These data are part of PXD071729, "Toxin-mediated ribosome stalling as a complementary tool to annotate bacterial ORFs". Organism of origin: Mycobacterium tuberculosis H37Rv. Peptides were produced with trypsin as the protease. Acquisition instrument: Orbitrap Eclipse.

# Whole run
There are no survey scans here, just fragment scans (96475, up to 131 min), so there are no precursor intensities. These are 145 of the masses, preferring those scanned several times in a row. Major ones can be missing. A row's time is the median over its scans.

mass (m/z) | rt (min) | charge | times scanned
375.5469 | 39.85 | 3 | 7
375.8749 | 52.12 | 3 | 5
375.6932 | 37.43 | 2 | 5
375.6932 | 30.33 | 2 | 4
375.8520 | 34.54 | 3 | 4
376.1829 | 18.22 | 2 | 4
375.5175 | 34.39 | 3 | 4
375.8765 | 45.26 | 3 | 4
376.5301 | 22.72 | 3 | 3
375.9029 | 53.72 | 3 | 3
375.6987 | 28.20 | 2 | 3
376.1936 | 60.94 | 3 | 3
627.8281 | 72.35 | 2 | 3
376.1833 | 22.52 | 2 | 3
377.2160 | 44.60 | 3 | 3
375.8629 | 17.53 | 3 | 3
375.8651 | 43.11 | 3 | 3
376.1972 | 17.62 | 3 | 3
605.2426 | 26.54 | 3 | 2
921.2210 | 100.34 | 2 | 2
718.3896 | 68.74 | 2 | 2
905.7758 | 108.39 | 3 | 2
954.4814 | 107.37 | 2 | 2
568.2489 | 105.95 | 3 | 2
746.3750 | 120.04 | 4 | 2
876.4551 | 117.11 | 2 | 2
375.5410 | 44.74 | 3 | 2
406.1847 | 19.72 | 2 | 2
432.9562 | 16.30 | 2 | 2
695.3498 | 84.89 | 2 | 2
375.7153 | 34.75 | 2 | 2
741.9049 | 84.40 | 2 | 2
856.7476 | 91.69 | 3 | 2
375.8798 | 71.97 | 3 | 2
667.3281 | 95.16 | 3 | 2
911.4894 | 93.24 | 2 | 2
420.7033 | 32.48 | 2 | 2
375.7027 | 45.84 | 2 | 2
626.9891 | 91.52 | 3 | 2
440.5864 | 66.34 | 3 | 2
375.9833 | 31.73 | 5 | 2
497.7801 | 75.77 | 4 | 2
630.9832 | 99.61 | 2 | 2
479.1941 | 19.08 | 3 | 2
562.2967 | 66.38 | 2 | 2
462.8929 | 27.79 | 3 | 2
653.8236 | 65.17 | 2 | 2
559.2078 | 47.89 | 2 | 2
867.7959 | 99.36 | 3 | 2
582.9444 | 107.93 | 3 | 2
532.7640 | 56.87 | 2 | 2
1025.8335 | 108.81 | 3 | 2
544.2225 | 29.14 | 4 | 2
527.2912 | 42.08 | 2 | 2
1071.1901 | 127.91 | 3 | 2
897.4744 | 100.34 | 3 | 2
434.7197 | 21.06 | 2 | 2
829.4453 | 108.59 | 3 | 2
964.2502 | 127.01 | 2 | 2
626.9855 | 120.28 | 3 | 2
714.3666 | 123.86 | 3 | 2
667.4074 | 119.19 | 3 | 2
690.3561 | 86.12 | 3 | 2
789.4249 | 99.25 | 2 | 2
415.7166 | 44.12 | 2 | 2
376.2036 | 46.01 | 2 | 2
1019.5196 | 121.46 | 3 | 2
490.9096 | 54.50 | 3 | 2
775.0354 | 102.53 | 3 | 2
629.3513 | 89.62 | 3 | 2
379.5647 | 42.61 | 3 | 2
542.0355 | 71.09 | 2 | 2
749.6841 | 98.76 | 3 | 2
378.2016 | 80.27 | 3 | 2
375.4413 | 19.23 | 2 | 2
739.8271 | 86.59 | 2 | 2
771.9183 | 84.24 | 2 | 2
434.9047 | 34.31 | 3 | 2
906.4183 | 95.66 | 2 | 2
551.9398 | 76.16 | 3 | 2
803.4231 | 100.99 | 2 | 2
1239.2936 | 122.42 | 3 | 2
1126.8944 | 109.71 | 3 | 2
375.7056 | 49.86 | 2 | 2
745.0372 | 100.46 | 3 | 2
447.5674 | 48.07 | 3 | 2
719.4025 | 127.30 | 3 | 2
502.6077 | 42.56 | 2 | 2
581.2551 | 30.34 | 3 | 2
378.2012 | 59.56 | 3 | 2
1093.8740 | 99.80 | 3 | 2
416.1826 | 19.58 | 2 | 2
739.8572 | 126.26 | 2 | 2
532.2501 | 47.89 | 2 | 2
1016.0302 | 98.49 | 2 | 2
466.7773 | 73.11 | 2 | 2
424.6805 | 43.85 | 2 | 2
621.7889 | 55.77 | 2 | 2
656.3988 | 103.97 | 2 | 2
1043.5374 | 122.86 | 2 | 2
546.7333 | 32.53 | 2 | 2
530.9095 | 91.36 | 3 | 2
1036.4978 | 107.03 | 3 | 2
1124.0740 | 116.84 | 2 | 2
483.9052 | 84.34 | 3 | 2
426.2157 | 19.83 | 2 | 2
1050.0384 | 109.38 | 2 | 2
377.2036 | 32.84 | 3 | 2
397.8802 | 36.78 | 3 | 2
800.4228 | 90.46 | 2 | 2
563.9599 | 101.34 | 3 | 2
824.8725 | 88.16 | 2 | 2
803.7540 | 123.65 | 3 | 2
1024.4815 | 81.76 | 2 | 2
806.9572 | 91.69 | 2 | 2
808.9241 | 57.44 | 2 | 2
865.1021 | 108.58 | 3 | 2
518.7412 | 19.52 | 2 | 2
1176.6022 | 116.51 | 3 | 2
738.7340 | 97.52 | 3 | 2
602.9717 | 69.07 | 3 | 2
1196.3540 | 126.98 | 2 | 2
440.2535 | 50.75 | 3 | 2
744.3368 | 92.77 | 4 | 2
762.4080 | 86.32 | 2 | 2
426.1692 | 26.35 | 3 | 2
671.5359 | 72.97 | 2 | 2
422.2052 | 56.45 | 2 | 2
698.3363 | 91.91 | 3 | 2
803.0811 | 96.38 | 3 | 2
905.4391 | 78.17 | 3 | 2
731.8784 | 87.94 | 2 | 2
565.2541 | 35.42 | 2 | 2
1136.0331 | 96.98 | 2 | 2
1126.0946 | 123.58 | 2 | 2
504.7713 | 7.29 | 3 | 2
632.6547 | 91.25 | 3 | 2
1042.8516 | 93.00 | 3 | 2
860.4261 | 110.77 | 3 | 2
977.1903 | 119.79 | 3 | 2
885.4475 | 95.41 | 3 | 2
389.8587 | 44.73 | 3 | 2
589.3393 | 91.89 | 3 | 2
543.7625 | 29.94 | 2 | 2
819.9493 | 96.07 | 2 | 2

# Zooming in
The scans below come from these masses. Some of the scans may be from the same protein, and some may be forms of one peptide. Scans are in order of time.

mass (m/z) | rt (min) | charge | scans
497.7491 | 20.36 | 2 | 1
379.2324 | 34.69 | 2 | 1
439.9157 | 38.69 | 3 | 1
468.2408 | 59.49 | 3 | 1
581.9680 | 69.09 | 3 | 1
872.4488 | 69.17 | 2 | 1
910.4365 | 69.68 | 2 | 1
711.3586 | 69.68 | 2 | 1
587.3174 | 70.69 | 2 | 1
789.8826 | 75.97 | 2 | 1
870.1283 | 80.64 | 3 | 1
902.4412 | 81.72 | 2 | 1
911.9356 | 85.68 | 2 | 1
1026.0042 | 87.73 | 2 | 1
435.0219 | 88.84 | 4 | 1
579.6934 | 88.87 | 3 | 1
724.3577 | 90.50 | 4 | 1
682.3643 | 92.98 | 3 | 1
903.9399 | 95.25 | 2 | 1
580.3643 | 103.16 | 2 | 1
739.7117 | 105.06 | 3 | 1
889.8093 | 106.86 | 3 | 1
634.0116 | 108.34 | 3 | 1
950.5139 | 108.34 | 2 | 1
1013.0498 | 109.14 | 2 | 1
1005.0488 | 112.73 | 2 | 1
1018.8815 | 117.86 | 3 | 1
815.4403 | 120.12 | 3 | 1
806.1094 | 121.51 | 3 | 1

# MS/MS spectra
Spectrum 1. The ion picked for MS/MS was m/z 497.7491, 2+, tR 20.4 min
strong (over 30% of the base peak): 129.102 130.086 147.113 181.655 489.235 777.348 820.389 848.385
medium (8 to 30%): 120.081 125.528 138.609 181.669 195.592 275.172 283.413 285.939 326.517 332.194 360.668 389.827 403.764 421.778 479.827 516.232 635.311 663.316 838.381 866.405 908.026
Proposed peptide: RAQC[Carbamidomethyl]FGGAK, 99%
Protein: methylmalonate-semialdehyde dehydrogenase (CoA acylating) (mmsA, O53816)
Peak labels:
- imm. F, 120.081
- y1-H2O, 129.102
- y1-NH3, 130.086
- y1, 147.113
- y3, 275.172
- y4, 332.194
- b6++, 360.668
- p-NH3++, 489.235
- b4, 516.232
- a5, 635.311
- b5, 663.316
- b7, 777.348
- a8, 820.389
- y8, 838.381
- b8, 848.385

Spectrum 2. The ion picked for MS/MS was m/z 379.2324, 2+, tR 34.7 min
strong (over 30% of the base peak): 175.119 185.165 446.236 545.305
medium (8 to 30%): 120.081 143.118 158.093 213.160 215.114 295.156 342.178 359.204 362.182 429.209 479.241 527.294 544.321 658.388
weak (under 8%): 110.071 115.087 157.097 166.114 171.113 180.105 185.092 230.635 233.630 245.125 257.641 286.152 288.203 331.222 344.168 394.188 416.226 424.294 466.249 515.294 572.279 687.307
Proposed peptide: VLVSPSR, 99%
Protein: ESX-3 secretion-associated protein EspG3 (espG3, P9WJC7)
Peak labels:
- int SP-CO, 157.097
- y1-NH3, 158.093
- y1, 175.119
- int SP, 185.092
- a2, 185.165
- b2, 213.160
- y2-NH3, 245.125
- y3-NH3, 342.178
- y3, 359.204
- y4-NH3, 429.209
- y4, 446.236
- y5-H2O, 527.294
- y5, 545.305
- y6, 658.388

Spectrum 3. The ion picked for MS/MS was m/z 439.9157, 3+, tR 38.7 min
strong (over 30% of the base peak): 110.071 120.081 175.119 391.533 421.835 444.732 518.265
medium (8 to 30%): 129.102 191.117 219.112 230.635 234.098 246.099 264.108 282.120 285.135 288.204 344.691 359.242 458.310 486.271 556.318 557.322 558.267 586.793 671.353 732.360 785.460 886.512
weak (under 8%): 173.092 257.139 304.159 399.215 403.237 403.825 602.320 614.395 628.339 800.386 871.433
Proposed peptide: TSNKTGNGVVALR isolated at M+1, 99%
Protein: ESX-3 secretion-associated protein EspG3 (espG3, P9WJC7)
Peak labels:
- y1, 175.119
- y2, 288.204
- y3, 359.242
- y4, 458.310
- y11-NH3++, 556.318
- y6, 614.395
- y8, 785.460
- y9, 886.512

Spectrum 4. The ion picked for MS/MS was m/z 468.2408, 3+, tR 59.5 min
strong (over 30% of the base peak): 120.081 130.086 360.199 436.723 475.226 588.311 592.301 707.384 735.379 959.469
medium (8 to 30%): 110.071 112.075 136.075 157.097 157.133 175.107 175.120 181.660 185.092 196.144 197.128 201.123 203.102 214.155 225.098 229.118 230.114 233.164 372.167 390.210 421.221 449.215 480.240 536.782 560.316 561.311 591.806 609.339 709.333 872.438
Proposed peptide: TTQISHFIDGQR, 99%
Protein: methylmalonate-semialdehyde dehydrogenase (CoA acylating) (mmsA, O53816)
Peak labels:
- imm. H, 110.071
- imm. F, 120.081
- a2, 175.107
- y1, 175.120
- b2-H2O, 185.092
- int IS, 201.123
- b2, 203.102
- int SH, 225.098
- int ID, 229.118
- int TQ, 230.114
- y3, 360.199
- int SHF, 372.167
- y7++, 436.723
- y4, 475.226
- y8++, 480.240
- y9++, 536.782
- y5, 588.311
- y10-H2O++, 591.806
- y10-NH3++, 592.301
- y6, 735.379
- y7, 872.438
- y8, 959.469

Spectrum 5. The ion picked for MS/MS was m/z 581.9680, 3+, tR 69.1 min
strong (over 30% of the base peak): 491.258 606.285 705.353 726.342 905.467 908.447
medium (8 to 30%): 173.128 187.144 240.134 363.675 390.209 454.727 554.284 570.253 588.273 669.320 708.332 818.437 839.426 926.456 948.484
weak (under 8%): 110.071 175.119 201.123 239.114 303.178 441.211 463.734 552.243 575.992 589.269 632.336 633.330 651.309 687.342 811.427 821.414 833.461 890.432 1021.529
Proposed peptide: HTTTEVGLSIVDTSAGR, 99%
Protein: ESX-3 secretion-associated protein EspG3 (espG3, P9WJC7)
Peak labels:
- imm. H, 110.071
- int LS-CO, 173.128
- y1, 175.119
- int LS, 201.123
- b2, 239.114
- y3, 303.178
- b7++, 363.675
- y4, 390.209
- b4, 441.211
- b9-H2O++, 454.727
- b9++, 463.734
- y5, 491.258
- b5-H2O, 552.243
- b5, 570.253
- y6-H2O, 588.273
- y6, 606.285
- b6-H2O, 651.309
- b6, 669.320
- y7-H2O, 687.342
- y7, 705.353
- b7-H2O, 708.332
- b7, 726.342
- a8, 811.427
- y8, 818.437
- b8-H2O, 821.414
- b8, 839.426
- y9, 905.467
- b9-H2O, 908.447
- b9, 926.456
- b10-H2O, 1021.529

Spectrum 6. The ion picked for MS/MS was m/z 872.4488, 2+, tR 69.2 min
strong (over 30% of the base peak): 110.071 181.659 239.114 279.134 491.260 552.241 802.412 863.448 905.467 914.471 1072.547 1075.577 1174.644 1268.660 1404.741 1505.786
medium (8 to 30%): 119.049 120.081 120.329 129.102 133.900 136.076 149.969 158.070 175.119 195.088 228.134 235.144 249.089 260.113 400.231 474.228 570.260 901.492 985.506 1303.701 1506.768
The same neutral mass as scan 5, at another charge and at about the same time. Recurring here: that scan's b2, b5, y1, y5 and y9.
Proposed peptide: HTTTEVGLSIVDTSAGR, 99%
Protein: ESX-3 secretion-associated protein EspG3 (espG3, P9WJC7)
Peak labels:
- imm. H, 110.071
- y1, 175.119
- b2, 239.114
- y5-NH3, 474.228
- y5, 491.260
- b5-H2O, 552.241
- b5, 570.260
- p-H2O++, 863.448
- y9, 905.467
- y11, 1075.577
- y12, 1174.644
- y13, 1303.701
- y14, 1404.741
- y15, 1505.786

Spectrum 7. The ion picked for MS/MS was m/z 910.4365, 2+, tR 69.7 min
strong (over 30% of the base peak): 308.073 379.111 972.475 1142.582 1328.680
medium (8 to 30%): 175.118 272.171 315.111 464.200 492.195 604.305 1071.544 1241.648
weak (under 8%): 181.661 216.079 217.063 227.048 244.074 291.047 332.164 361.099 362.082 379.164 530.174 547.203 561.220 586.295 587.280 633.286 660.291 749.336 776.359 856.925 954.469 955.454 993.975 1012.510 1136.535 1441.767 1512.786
Proposed peptide: C[Carbamidomethyl]M[Oxidation]AISVAVPVGDQTAER, 99%
Protein: methylmalonate-semialdehyde dehydrogenase (CoA acylating) (mmsA, O53816)
Peak labels:
- y1, 175.118
- b2-CH4SO, 244.074
- b2, 308.073
- b3-CH4SO, 315.111
- int M[Oxidation]AI, 332.164
- b3-H2O, 361.099
- b3, 379.111
- a4, 464.200
- b4, 492.195
- b5-H2O, 561.220
- y5-H2O, 586.295
- y5-NH3, 587.280
- y5, 604.305
- b6-H2O, 660.291
- b7, 749.336
- y7, 776.359
- y9-H2O, 954.469
- y9-NH3, 955.454
- y9, 972.475
- y10, 1071.544
- y11, 1142.582
- y12, 1241.648
- y13, 1328.680
- y14, 1441.767

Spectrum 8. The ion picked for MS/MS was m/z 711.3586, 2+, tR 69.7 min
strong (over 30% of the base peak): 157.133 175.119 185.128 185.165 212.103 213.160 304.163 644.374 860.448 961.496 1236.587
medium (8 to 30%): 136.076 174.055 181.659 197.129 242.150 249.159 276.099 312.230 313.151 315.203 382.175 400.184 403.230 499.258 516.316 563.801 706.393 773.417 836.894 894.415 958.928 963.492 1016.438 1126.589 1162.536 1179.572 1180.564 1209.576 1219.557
Proposed peptide: no peptide assigned

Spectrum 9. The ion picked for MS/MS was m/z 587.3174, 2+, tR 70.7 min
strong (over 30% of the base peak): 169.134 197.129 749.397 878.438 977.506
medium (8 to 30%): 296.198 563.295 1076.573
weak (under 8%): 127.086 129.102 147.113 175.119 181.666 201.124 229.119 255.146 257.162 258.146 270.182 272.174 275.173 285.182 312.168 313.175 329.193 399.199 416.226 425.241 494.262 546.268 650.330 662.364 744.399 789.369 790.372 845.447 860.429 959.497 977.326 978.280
Proposed peptide: PVVESVFSGPR, 99%
Protein: ESX-3 secretion-associated protein EspG3 (espG3, P9WJC7)
Peak labels:
- a2, 169.134
- y1, 175.119
- b2, 197.129
- int VE-CO, 201.124
- int VE, 229.119
- y2-NH3, 255.146
- y2, 272.174
- b3, 296.198
- y3-NH3, 312.168
- y3, 329.193
- y4-NH3, 399.199
- y4, 416.226
- b4, 425.241
- b5-H2O, 494.262
- y5-NH3, 546.268
- y5, 563.295
- y6, 662.364
- y7, 749.397
- b8, 845.447
- y8-H2O, 860.429
- y8, 878.438
- y9-H2O, 959.497
- y9, 977.506
- y10, 1076.573

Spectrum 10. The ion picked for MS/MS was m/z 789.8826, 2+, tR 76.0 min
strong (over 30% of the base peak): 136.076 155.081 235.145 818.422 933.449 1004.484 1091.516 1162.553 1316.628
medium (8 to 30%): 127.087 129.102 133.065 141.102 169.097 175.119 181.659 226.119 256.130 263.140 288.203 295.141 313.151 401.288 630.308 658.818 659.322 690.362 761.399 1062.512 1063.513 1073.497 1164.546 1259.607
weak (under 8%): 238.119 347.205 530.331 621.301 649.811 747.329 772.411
Proposed peptide: YVGPASADGAC[Carbamidomethyl]ELLR, 99%
Protein: ESX-3 secretion-associated protein EspG3 (espG3, P9WJC7)
Peak labels:
- int GP-CO, 127.087
- imm. Y, 136.076
- int PA-CO, 141.102
- int GP, 155.081
- int PA, 169.097
- y1, 175.119
- int GPA, 226.119
- a2, 235.145
- int PAS-H2O, 238.119
- int PAS, 256.130
- b2, 263.140
- y2, 288.203
- int GPAS, 313.151
- y3, 401.288
- y4, 530.331
- y12-H2O++, 621.301
- y12++, 630.308
- y13-H2O++, 649.811
- y13++, 658.818
- y13++ isotope, 659.322
- y5, 690.362
- y6, 761.399
- y7, 818.422
- y8, 933.449
- y9, 1004.484
- y10-H2O, 1073.497
- y10, 1091.516
- y11, 1162.553
- y12, 1259.607
- y13, 1316.628

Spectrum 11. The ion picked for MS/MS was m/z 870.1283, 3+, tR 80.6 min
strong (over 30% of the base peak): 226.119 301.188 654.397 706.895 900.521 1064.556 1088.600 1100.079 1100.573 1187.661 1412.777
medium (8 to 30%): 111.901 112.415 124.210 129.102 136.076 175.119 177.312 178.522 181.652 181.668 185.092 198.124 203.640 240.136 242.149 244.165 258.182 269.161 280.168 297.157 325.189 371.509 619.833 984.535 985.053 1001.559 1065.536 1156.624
Proposed peptide: AGPALAC[Carbamidomethyl]GNAFVLKPSERDPSVPVR, 90%
Protein: methylmalonate-semialdehyde dehydrogenase (CoA acylating) (mmsA, O53816)
Peak labels:
- y1, 175.119
- a3, 198.124
- b3, 226.119
- a4, 269.161
- b4, 297.157
- y11++, 619.833
- y6, 654.397
- y18++, 984.535
- y19++, 1064.556
- y20++, 1100.079
- y20++ isotope, 1100.573
- y21++, 1156.624

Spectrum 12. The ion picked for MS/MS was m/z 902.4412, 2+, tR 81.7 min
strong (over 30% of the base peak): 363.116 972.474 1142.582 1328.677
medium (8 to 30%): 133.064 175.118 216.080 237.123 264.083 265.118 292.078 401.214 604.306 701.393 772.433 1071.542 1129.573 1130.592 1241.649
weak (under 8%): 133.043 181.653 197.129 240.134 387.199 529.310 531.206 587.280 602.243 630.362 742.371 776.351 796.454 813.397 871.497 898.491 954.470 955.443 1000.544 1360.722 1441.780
Compared with scan 7, the neutral mass is about 15.99 Da lighter. The peaks in common include scan 7's y1, y5, y7, y9, y10, y11, y12 and y13. Moved by the same mass: scan 7's b2 to 292.078, b3 to 363.116.
Proposed peptide: C[Carbamidomethyl]MAISVAVPVGDQTAER, 99%
Protein: methylmalonate-semialdehyde dehydrogenase (CoA acylating) (mmsA, O53816)
Peak labels:
- a1, 133.043
- y1, 175.118
- int VP, 197.129
- a2, 264.083
- b2, 292.078
- b3, 363.116
- y5-NH3, 587.280
- y5, 604.306
- y7, 776.351
- y9-H2O, 954.470
- y9-NH3, 955.443
- y9, 972.474
- y10, 1071.542
- y11, 1142.582
- y12, 1241.649
- y13, 1328.677
Likely co-fragmented peptide: TYLAM[Oxidation]C[Carbamidomethyl]SVEGGM[Oxidation]EIEEVAATKPER (3+), giving b2 265.118, y3 401.214, y4 529.310, y5 630.362, y6 701.393, y7 772.433, y8 871.497, y9 1000.544

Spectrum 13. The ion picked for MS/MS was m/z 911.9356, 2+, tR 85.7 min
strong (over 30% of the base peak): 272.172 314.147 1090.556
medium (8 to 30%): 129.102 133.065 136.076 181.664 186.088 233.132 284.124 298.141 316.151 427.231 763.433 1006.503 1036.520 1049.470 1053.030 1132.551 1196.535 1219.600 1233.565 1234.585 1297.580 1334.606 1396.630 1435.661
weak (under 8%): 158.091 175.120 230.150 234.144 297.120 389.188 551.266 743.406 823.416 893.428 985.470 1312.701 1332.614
Proposed peptide: NAQLVTFTAM[Oxidation]DIDDPR, 99%
Protein: ESX-3 secretion-associated protein EspG3 (espG3, P9WJC7)
Peak labels:
- a2, 158.091
- y1, 175.120
- b2, 186.088
- y2, 272.172
- b3-NH3, 297.120
- b3, 314.147
- b4, 427.231
- y9, 1049.470
- y10, 1196.535
- y11, 1297.580
- y12, 1396.630

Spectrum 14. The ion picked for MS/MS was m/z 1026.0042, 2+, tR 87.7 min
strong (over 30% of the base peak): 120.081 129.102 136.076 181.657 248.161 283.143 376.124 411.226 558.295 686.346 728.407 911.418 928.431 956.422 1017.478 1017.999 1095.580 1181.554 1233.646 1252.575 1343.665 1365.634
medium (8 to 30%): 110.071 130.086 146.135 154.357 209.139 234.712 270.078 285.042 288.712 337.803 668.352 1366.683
Proposed peptide: SGFGDLNQHGPAAIQFYTK, 90%
Protein: methylmalonate-semialdehyde dehydrogenase (CoA acylating) (mmsA, O53816)
Peak labels:
- imm. H, 110.071
- imm. F, 120.081
- y1-H2O, 129.102
- y1-NH3, 130.086
- imm. Y, 136.076
- y2, 248.161
- y3, 411.226
- y4, 558.295
- y5-H2O, 668.352
- y5, 686.346
- a9, 928.431
- b9, 956.422
- p-NH3++, 1017.478
- y10, 1095.580
- b12, 1181.554
- b13, 1252.575
- y12-NH3, 1343.665
- b14, 1365.634

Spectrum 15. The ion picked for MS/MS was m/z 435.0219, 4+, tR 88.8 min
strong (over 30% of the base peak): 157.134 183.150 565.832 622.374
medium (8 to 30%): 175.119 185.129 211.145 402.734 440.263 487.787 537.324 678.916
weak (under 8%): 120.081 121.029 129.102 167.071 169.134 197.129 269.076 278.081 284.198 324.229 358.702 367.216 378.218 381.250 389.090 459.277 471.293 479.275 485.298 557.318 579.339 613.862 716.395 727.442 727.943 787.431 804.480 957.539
Proposed peptide: ALVPILGVGLAHRPPAR, 99%
Protein: ESX-3 secretion-associated protein EspG3 (espG3, P9WJC7)
Peak labels:
- a2, 157.134
- int VP-CO, 169.134
- y1, 175.119
- int PI-CO, 183.150
- b2, 185.129
- int VP, 197.129
- int PI, 211.145
- b3, 284.198
- int PIL, 324.229
- y6-NH3++, 358.702
- y6++, 367.216
- b4, 381.250
- y7++, 402.734
- y4, 440.263
- y8++, 459.277
- y9-NH3++, 479.275
- y14+++, 485.298
- y9++, 487.787
- y10++, 537.324
- y11-NH3++, 557.318
- y11++, 565.832
- y5-NH3, 579.339
- y12-NH3++, 613.862
- y12++, 622.374
- y13++, 678.916
- y6-NH3, 716.395
- y14++, 727.442
- y14++ isotope, 727.943
- y7-NH3, 787.431
- y9-NH3, 957.539

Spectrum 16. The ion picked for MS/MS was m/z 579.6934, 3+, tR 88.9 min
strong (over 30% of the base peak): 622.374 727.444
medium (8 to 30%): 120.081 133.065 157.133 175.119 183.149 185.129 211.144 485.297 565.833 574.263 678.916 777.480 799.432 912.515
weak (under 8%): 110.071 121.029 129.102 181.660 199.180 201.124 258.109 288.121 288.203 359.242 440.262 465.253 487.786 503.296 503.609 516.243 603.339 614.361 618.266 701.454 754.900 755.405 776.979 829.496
Same neutral mass as scan 15, in a different charge state and at about the same time. Recurring here: that scan's y1, y4, y9++, y11++, y12++, y13++, y14++ and y14+++.
Proposed peptide: ALVPILGVGLAHRPPAR, 99%
Protein: ESX-3 secretion-associated protein EspG3 (espG3, P9WJC7)
Peak labels:
- imm. H, 110.071
- a2, 157.133
- y1, 175.119
- int PI-CO, 183.149
- b2, 185.129
- int PI, 211.144
- y4, 440.262
- y14+++, 485.297
- y9++, 487.786
- y11++, 565.833
- y12++, 622.374
- y13++, 678.916
- y14++, 727.444
- y15++, 776.979
- y15++ isotope, 777.480

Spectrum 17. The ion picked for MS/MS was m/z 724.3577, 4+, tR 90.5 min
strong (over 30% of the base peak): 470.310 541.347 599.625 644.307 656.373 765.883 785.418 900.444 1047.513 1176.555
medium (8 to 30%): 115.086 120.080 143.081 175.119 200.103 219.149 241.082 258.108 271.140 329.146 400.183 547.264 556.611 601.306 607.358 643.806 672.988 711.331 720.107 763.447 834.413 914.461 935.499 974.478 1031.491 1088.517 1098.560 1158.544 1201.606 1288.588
Proposed peptide: ARDYEEALRLPSEHEYGN[Deamidated]GVAIFTR, 85%; none of these, 15%
Protein: methylmalonate-semialdehyde dehydrogenase (CoA acylating) (mmsA, O53816)
Peak labels:
- imm. F, 120.080
- y1, 175.119
- int GN[Deamidated]GV, 329.146
- b14+++, 556.611
- b15+++, 599.625
- y5, 607.358
- b17+++, 672.988
- b18+++, 711.331
- p-NH3++++, 720.107
- y7, 763.447
- b13++, 765.883
- b14++, 834.413
- y9, 935.499
- y10, 1098.560

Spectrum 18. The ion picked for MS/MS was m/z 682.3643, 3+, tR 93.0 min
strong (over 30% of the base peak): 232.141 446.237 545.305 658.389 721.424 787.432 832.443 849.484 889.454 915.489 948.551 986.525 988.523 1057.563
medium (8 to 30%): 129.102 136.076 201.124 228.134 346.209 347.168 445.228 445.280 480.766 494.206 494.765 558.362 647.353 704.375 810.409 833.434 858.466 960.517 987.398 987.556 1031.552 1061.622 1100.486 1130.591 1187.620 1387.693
Proposed peptide: VRDYIGQGVAAGAELVVDGR, 99%
Protein: methylmalonate-semialdehyde dehydrogenase (CoA acylating) (mmsA, O53816)
Peak labels:
- imm. Y, 136.076
- int GVA, 228.134
- y2, 232.141
- y3, 347.168
- b8++, 445.228
- y4, 446.237
- b9++, 494.765
- y5, 545.305
- b5, 647.353
- y6, 658.389
- b6, 704.375
- y7, 787.432
- y8, 858.466
- b8, 889.454
- y9, 915.489
- y10, 986.525
- b9, 988.523
- y11, 1057.563
- b11, 1130.591
- b12, 1187.620
- b14, 1387.693
Likely co-fragmented peptide: VTDEGEGGNQIVQYLVAQK (3+), giving b2 201.124, y3 346.209, y4 445.280, y5 558.362, y6 721.424, y7 849.484, y8 948.551, b10 987.398, b11 1100.486

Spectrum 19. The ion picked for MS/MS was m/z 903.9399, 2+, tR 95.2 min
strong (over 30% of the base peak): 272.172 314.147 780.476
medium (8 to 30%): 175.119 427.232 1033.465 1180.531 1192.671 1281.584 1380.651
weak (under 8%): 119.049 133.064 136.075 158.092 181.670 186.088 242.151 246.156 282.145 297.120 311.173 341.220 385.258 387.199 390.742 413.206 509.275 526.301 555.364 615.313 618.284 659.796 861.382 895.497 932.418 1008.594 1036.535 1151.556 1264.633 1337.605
Compared with scan 13, this peptide measures about 15.99 Da lighter. Shared peaks include scan 13's b2, b3, b4, y1 and y2. Moved by the same mass: scan 13's y9 to 1033.465, y10 to 1180.531, y11 to 1281.584, y12 to 1380.651.
Proposed peptide: NAQLVTFTAMDIDDPR, 99%
Protein: ESX-3 secretion-associated protein EspG3 (espG3, P9WJC7)
Peak labels:
- a2, 158.092
- y1, 175.119
- b2, 186.088
- int QL, 242.151
- y2, 272.172
- b3-NH3, 297.120
- b3, 314.147
- int QLV, 341.220
- y3, 387.199
- b4, 427.232
- b5-NH3, 509.275
- b5, 526.301
- y5, 615.313
- y7, 861.382
- y8, 932.418
- y9, 1033.465
- y10, 1180.531
- y11, 1281.584
- y12, 1380.651
Likely co-fragmented peptide: QSLTADGWQHETYPSLDPQGLPLR (3+), giving y3 385.258, y5 555.364, y7 780.476, y8 895.497, y9 1008.594, y11 1192.671

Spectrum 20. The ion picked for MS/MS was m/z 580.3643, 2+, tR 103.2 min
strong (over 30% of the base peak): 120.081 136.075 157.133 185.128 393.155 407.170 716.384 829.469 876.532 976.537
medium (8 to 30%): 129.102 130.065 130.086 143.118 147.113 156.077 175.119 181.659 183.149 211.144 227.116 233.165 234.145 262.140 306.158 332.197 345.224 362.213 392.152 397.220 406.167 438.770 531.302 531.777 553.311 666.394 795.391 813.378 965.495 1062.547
Proposed peptide: ALVPILGVGLAH, 99%
Protein: ESX-3 secretion-associated protein EspG3 (espG3, P9WJC7)
Peak labels:
- y1, 156.077
- a2, 157.133
- b2, 185.128
- y2, 227.116
- y4, 397.220
- y9++, 438.770
- y6, 553.311
- y7, 666.394
- y9, 876.532

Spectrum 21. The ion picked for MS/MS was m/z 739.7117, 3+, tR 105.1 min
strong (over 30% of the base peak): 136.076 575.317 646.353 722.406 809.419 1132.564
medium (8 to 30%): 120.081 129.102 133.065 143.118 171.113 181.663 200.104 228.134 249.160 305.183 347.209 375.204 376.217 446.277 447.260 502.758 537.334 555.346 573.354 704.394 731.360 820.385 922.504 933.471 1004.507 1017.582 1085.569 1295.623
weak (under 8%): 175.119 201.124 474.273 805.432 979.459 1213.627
Proposed peptide: AVGFVGSSDIAQYIYAGAAATGK, 99%
Protein: methylmalonate-semialdehyde dehydrogenase (CoA acylating) (mmsA, O53816)
Peak labels:
- imm. F, 120.081
- y1-H2O, 129.102
- imm. Y, 136.076
- a2, 143.118
- b2, 171.113
- int AQ, 200.104
- b3, 228.134
- y3, 305.183
- a4, 347.209
- b4, 375.204
- y4, 376.217
- a5, 446.277
- y5, 447.260
- b5, 474.273
- y7, 575.317
- y8, 646.353
- y9, 809.419
- b9, 820.385
- y10, 922.504
- b10, 933.471
- b11, 1004.507
- y11, 1085.569
- b12, 1132.564
- y12, 1213.627
- b13, 1295.623

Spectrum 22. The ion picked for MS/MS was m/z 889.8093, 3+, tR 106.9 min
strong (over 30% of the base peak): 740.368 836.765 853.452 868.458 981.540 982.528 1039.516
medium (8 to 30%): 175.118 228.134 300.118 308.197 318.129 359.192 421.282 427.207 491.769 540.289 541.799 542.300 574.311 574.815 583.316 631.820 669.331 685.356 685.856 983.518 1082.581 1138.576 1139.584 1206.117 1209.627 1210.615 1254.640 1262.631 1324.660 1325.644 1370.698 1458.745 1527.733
Proposed peptide: VQVGM[Oxidation]VGVNVPIPVPVAYHTFGGWK, 60%; none of these, 40%
Protein: methylmalonate-semialdehyde dehydrogenase (CoA acylating) (mmsA, O53816), if the peptide is right
Peak labels:
- b2, 228.134
- y11++, 631.820
- b7-H2O, 669.331
- y18-NH3++, 982.528
- b22++, 1139.584
- y11, 1262.631
- y13, 1458.745
Likely co-fragmented peptide: SAPPLLSC[Carbamidomethyl]TVITTDAVGELAEIHDR (3+), giving y1 175.118, y3 427.207, y4 540.289, y6 740.368, y7 853.452, y9 1039.516, y10 1138.576, y11 1209.627

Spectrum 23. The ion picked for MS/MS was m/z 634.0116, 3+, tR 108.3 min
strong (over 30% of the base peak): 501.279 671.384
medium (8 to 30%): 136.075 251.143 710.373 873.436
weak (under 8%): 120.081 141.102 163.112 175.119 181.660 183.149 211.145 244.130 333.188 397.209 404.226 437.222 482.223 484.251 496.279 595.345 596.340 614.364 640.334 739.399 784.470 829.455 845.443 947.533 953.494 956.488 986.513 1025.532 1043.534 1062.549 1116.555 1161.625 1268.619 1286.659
Proposed peptide: SGVPLGEVVDYLGIPASAR, 99%
Protein: ESX-3 secretion-associated protein EspG3 (espG3, P9WJC7)
Peak labels:
- imm. Y, 136.075
- y1, 175.119
- int PL-CO, 183.149
- int PL, 211.145
- b3, 244.130
- y5++, 251.143
- y3, 333.188
- int PLGE, 397.209
- y4, 404.226
- y5-NH3, 484.251
- int PLGEV, 496.279
- y5, 501.279
- int PLGEVV, 595.345
- y6, 614.364
- b7, 640.334
- y7, 671.384
- b8, 739.399
- y8, 784.470
- y9, 947.533
- b10, 953.494
- y10, 1062.549
- b11, 1116.555
- y11, 1161.625
- b13, 1286.659

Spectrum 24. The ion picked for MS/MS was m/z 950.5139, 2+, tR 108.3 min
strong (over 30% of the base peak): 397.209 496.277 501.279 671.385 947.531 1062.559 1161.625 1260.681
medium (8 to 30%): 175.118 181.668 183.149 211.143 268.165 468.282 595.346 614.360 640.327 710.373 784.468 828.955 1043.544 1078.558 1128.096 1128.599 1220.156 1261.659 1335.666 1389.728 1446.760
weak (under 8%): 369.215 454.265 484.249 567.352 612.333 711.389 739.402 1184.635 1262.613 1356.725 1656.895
Same neutral mass as scan 23, at another charge and at about the same time. Recurring here: scan 23's y1, y5, y6, y7, y8, y9, y10 and y11.
Proposed peptide: SGVPLGEVVDYLGIPASAR, 99%
Protein: ESX-3 secretion-associated protein EspG3 (espG3, P9WJC7)
Peak labels:
- y1, 175.118
- int PL-CO, 183.149
- int PL, 211.143
- int PLG, 268.165
- int IPAS, 369.215
- int PLGE, 397.209
- b5, 454.265
- y5-NH3, 484.249
- int PLGEV, 496.277
- y5, 501.279
- int PLGEVV, 595.346
- a7, 612.333
- y6, 614.360
- b7, 640.327
- y7, 671.385
- b8, 739.402
- y8, 784.468
- y16++, 828.955
- y9, 947.531
- y10, 1062.559
- y11, 1161.625
- y12, 1260.681
- y13, 1389.728
- y14, 1446.760
- y16, 1656.895

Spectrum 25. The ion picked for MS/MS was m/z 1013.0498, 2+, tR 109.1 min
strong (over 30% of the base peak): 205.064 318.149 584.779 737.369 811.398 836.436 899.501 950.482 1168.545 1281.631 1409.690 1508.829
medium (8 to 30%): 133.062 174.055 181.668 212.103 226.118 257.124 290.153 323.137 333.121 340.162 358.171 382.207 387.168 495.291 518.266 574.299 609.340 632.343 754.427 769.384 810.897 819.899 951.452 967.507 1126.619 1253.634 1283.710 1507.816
Proposed peptide: M[Oxidation]GLLSPQGVINPAVADWIK, 90%
Protein: ESX-3 secretion-associated protein EspG3 (espG3, P9WJC7)
Peak labels:
- b2, 205.064
- a3, 290.153
- b3, 318.149
- int PQGV, 382.207
- int PQGVI, 495.291
- b5, 518.266
- int PQGVIN, 609.340
- y5, 632.343
- y14++, 754.427
- y8, 899.501
- y10, 1126.619
- y14, 1507.816
- y14 isotope, 1508.829

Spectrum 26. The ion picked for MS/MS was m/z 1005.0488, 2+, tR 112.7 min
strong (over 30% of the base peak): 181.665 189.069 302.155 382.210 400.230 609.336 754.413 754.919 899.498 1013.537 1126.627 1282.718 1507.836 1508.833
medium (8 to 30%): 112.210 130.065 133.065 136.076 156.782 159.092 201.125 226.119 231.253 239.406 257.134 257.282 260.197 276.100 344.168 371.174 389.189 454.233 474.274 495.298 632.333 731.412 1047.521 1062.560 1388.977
Against scan 25, the neutral mass is about 16.00 Da lighter. The peaks in common include that scan's y5, y8, y10, y14 and y14++. Shifted by that mass: scan 25's b3 to 302.155.
Proposed peptide: MGLLSPQGVINPAVADWIK, 95%
Protein: ESX-3 secretion-associated protein EspG3 (espG3, P9WJC7)
Peak labels:
- imm. W, 159.092
- b2, 189.069
- int LS, 201.125
- int PQ, 226.119
- y2, 260.197
- b3, 302.155
- int PQGV, 382.210
- int PAVAD, 454.233
- int PQGVIN, 609.336
- y5, 632.333
- y6, 731.412
- y14++, 754.413
- y14++ isotope, 754.919
- y8, 899.498
- y9, 1013.537
- y10, 1126.627
- y12, 1282.718
- y14, 1507.836
- y14 isotope, 1508.833

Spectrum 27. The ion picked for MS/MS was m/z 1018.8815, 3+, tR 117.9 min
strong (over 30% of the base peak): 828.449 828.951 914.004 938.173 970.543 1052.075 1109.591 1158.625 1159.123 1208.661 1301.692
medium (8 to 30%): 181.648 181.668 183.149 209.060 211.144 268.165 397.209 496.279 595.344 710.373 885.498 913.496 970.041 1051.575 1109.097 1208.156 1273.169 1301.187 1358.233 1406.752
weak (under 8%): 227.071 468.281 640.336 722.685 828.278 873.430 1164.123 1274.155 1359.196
Proposed peptide: SGVPLGEVVDYLGIPASARPVVESVFSGPR, 90%
Protein: ESX-3 secretion-associated protein EspG3 (espG3, P9WJC7)
Peak labels:
- b7, 640.336
- y16++, 828.449
- y16++ isotope, 828.951
- y18++, 913.496
- y19++, 970.041
- y19++ isotope, 970.543
- y20++, 1051.575
- y21++, 1109.097
- y22++, 1158.625
- y23++, 1208.156
- y25++, 1301.187

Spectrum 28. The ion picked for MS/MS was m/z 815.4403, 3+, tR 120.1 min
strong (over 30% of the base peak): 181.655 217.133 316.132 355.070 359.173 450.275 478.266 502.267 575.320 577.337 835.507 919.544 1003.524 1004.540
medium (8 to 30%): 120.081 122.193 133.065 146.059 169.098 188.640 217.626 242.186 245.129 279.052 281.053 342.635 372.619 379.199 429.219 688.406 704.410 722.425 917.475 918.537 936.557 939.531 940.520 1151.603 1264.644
Proposed peptide: QPLGVVAGITPFNFPAM[Oxidation]IPLW[Dioxidation]K, 35%; none of these, 65%
Protein: methylmalonate-semialdehyde dehydrogenase (CoA acylating) (mmsA, O53816), if the peptide is right
Peak labels:
- imm. F, 120.081
- int PA, 169.098
- int PF-CO, 217.133
- int PF, 245.129
- int PAM[Oxidation], 316.132
- int PFN, 359.173
- b4-NH3, 379.199
- int PAM[Oxidation]I, 429.219
- y3, 478.266
- y8++, 502.267
- y4, 575.320
- b6-NH3, 577.337
- y5, 688.406
- b8-H2O, 704.410
- b8, 722.425
- b9, 835.507
- y16-NH3++, 917.475
- b10-H2O, 918.537
- b10-H2O isotope, 919.544
- b10, 936.557
- y8-CH4SO, 939.531
- y8, 1003.524
- y10, 1264.644

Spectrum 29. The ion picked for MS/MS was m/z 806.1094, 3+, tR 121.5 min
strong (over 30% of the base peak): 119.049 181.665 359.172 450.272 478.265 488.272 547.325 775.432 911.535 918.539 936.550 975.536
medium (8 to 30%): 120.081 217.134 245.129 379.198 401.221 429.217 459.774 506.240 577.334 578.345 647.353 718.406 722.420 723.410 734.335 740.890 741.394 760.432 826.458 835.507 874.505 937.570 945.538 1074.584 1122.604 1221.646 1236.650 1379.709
Proposed peptide: QPLGVVAGITPFNFPAM[Oxidation]IPLW[Trp->Kynurenin]K, 40%; none of these, 60%
Protein: methylmalonate-semialdehyde dehydrogenase (CoA acylating) (mmsA, O53816), if the peptide is right
Peak labels:
- imm. F, 120.081
- int PF-CO, 217.134
- int PF, 245.129
- int PFN, 359.172
- b4-NH3, 379.198
- int PLW[Trp->Kynurenin], 401.221
- int PAM[Oxidation]I, 429.217
- y3, 450.272
- b5-NH3, 478.265
- y8++, 488.272
- int PFNF, 506.240
- y4, 547.325
- b6-NH3, 577.334
- b8, 722.420
- y12++, 740.890
- y12++ isotope, 741.394
- b9, 835.507
- y8-CH4SO, 911.535
- b10-H2O, 918.539
- b10, 936.550
- y8, 975.536
- y9, 1122.604
- y10, 1236.650

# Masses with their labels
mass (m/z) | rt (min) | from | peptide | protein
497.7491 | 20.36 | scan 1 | RAQC[Carbamidomethyl]FGGAK | mmsA
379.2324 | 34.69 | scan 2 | VLVSPSR | espG3
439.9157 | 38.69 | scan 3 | TSNKTGNGVVALR isolated at M+1 | espG3
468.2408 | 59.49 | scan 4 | TTQISHFIDGQR | mmsA
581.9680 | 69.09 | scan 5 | HTTTEVGLSIVDTSAGR | espG3
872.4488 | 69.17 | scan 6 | HTTTEVGLSIVDTSAGR | espG3
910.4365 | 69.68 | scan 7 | C[Carbamidomethyl]M[Oxidation]AISVAVPVGDQTAER | mmsA
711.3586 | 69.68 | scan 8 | unassigned | -
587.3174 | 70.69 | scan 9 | PVVESVFSGPR | espG3
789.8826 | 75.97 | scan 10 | YVGPASADGAC[Carbamidomethyl]ELLR | espG3
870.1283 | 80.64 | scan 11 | AGPALAC[Carbamidomethyl]GNAFVLKPSERDPSVPVR | mmsA
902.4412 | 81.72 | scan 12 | C[Carbamidomethyl]MAISVAVPVGDQTAER | mmsA
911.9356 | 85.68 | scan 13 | NAQLVTFTAM[Oxidation]DIDDPR | espG3
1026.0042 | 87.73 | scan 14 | SGFGDLNQHGPAAIQFYTK | mmsA
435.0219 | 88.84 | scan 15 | ALVPILGVGLAHRPPAR | espG3
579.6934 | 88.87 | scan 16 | ALVPILGVGLAHRPPAR | espG3
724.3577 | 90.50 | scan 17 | ARDYEEALRLPSEHEYGN[Deamidated]GVAIFTR | mmsA
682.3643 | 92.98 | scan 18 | VRDYIGQGVAAGAELVVDGR | mmsA
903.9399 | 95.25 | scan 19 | NAQLVTFTAMDIDDPR | espG3
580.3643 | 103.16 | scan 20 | ALVPILGVGLAH | espG3
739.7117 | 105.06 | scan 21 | AVGFVGSSDIAQYIYAGAAATGK | mmsA
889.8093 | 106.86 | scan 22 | VQVGM[Oxidation]VGVNVPIPVPVAYHTFGGWK (uncertain) | mmsA, if the peptide is right
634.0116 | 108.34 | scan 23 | SGVPLGEVVDYLGIPASAR | espG3
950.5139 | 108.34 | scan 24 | SGVPLGEVVDYLGIPASAR | espG3
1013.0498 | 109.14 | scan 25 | M[Oxidation]GLLSPQGVINPAVADWIK | espG3
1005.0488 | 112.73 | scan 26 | MGLLSPQGVINPAVADWIK | espG3
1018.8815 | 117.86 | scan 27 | SGVPLGEVVDYLGIPASARPVVESVFSGPR | espG3
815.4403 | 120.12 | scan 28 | QPLGVVAGITPFNFPAM[Oxidation]IPLW[Dioxidation]K (only a guess) | mmsA, if the peptide is right
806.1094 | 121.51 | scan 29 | QPLGVVAGITPFNFPAM[Oxidation]IPLW[Trp->Kynurenin]K (only a guess) | mmsA, if the peptide is right

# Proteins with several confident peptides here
- Scans 1, 4, 7, 11, 12, 14, 17, 18 and 21: 8 peptides of methylmalonate-semialdehyde dehydrogenase (CoA acylating) (mmsA, O53816). These scans cover residues 2-13, 161-185, 221-252, 282-298, 334-353, 406-430 and 468-486 of its 510 residues. Scans 22, 28 and 29 may belong here too.
- Scans 2, 3, 5, 6, 9, 10, 13, 15, 16, 19, 20, 23, 24, 25, 26 and 27: 11 peptides of ESX-3 secretion-associated protein EspG3 (espG3, P9WJC7). These scans cover residues 57-75, 88-102, 114-159, 179-208 and 223-246 of its 295 residues.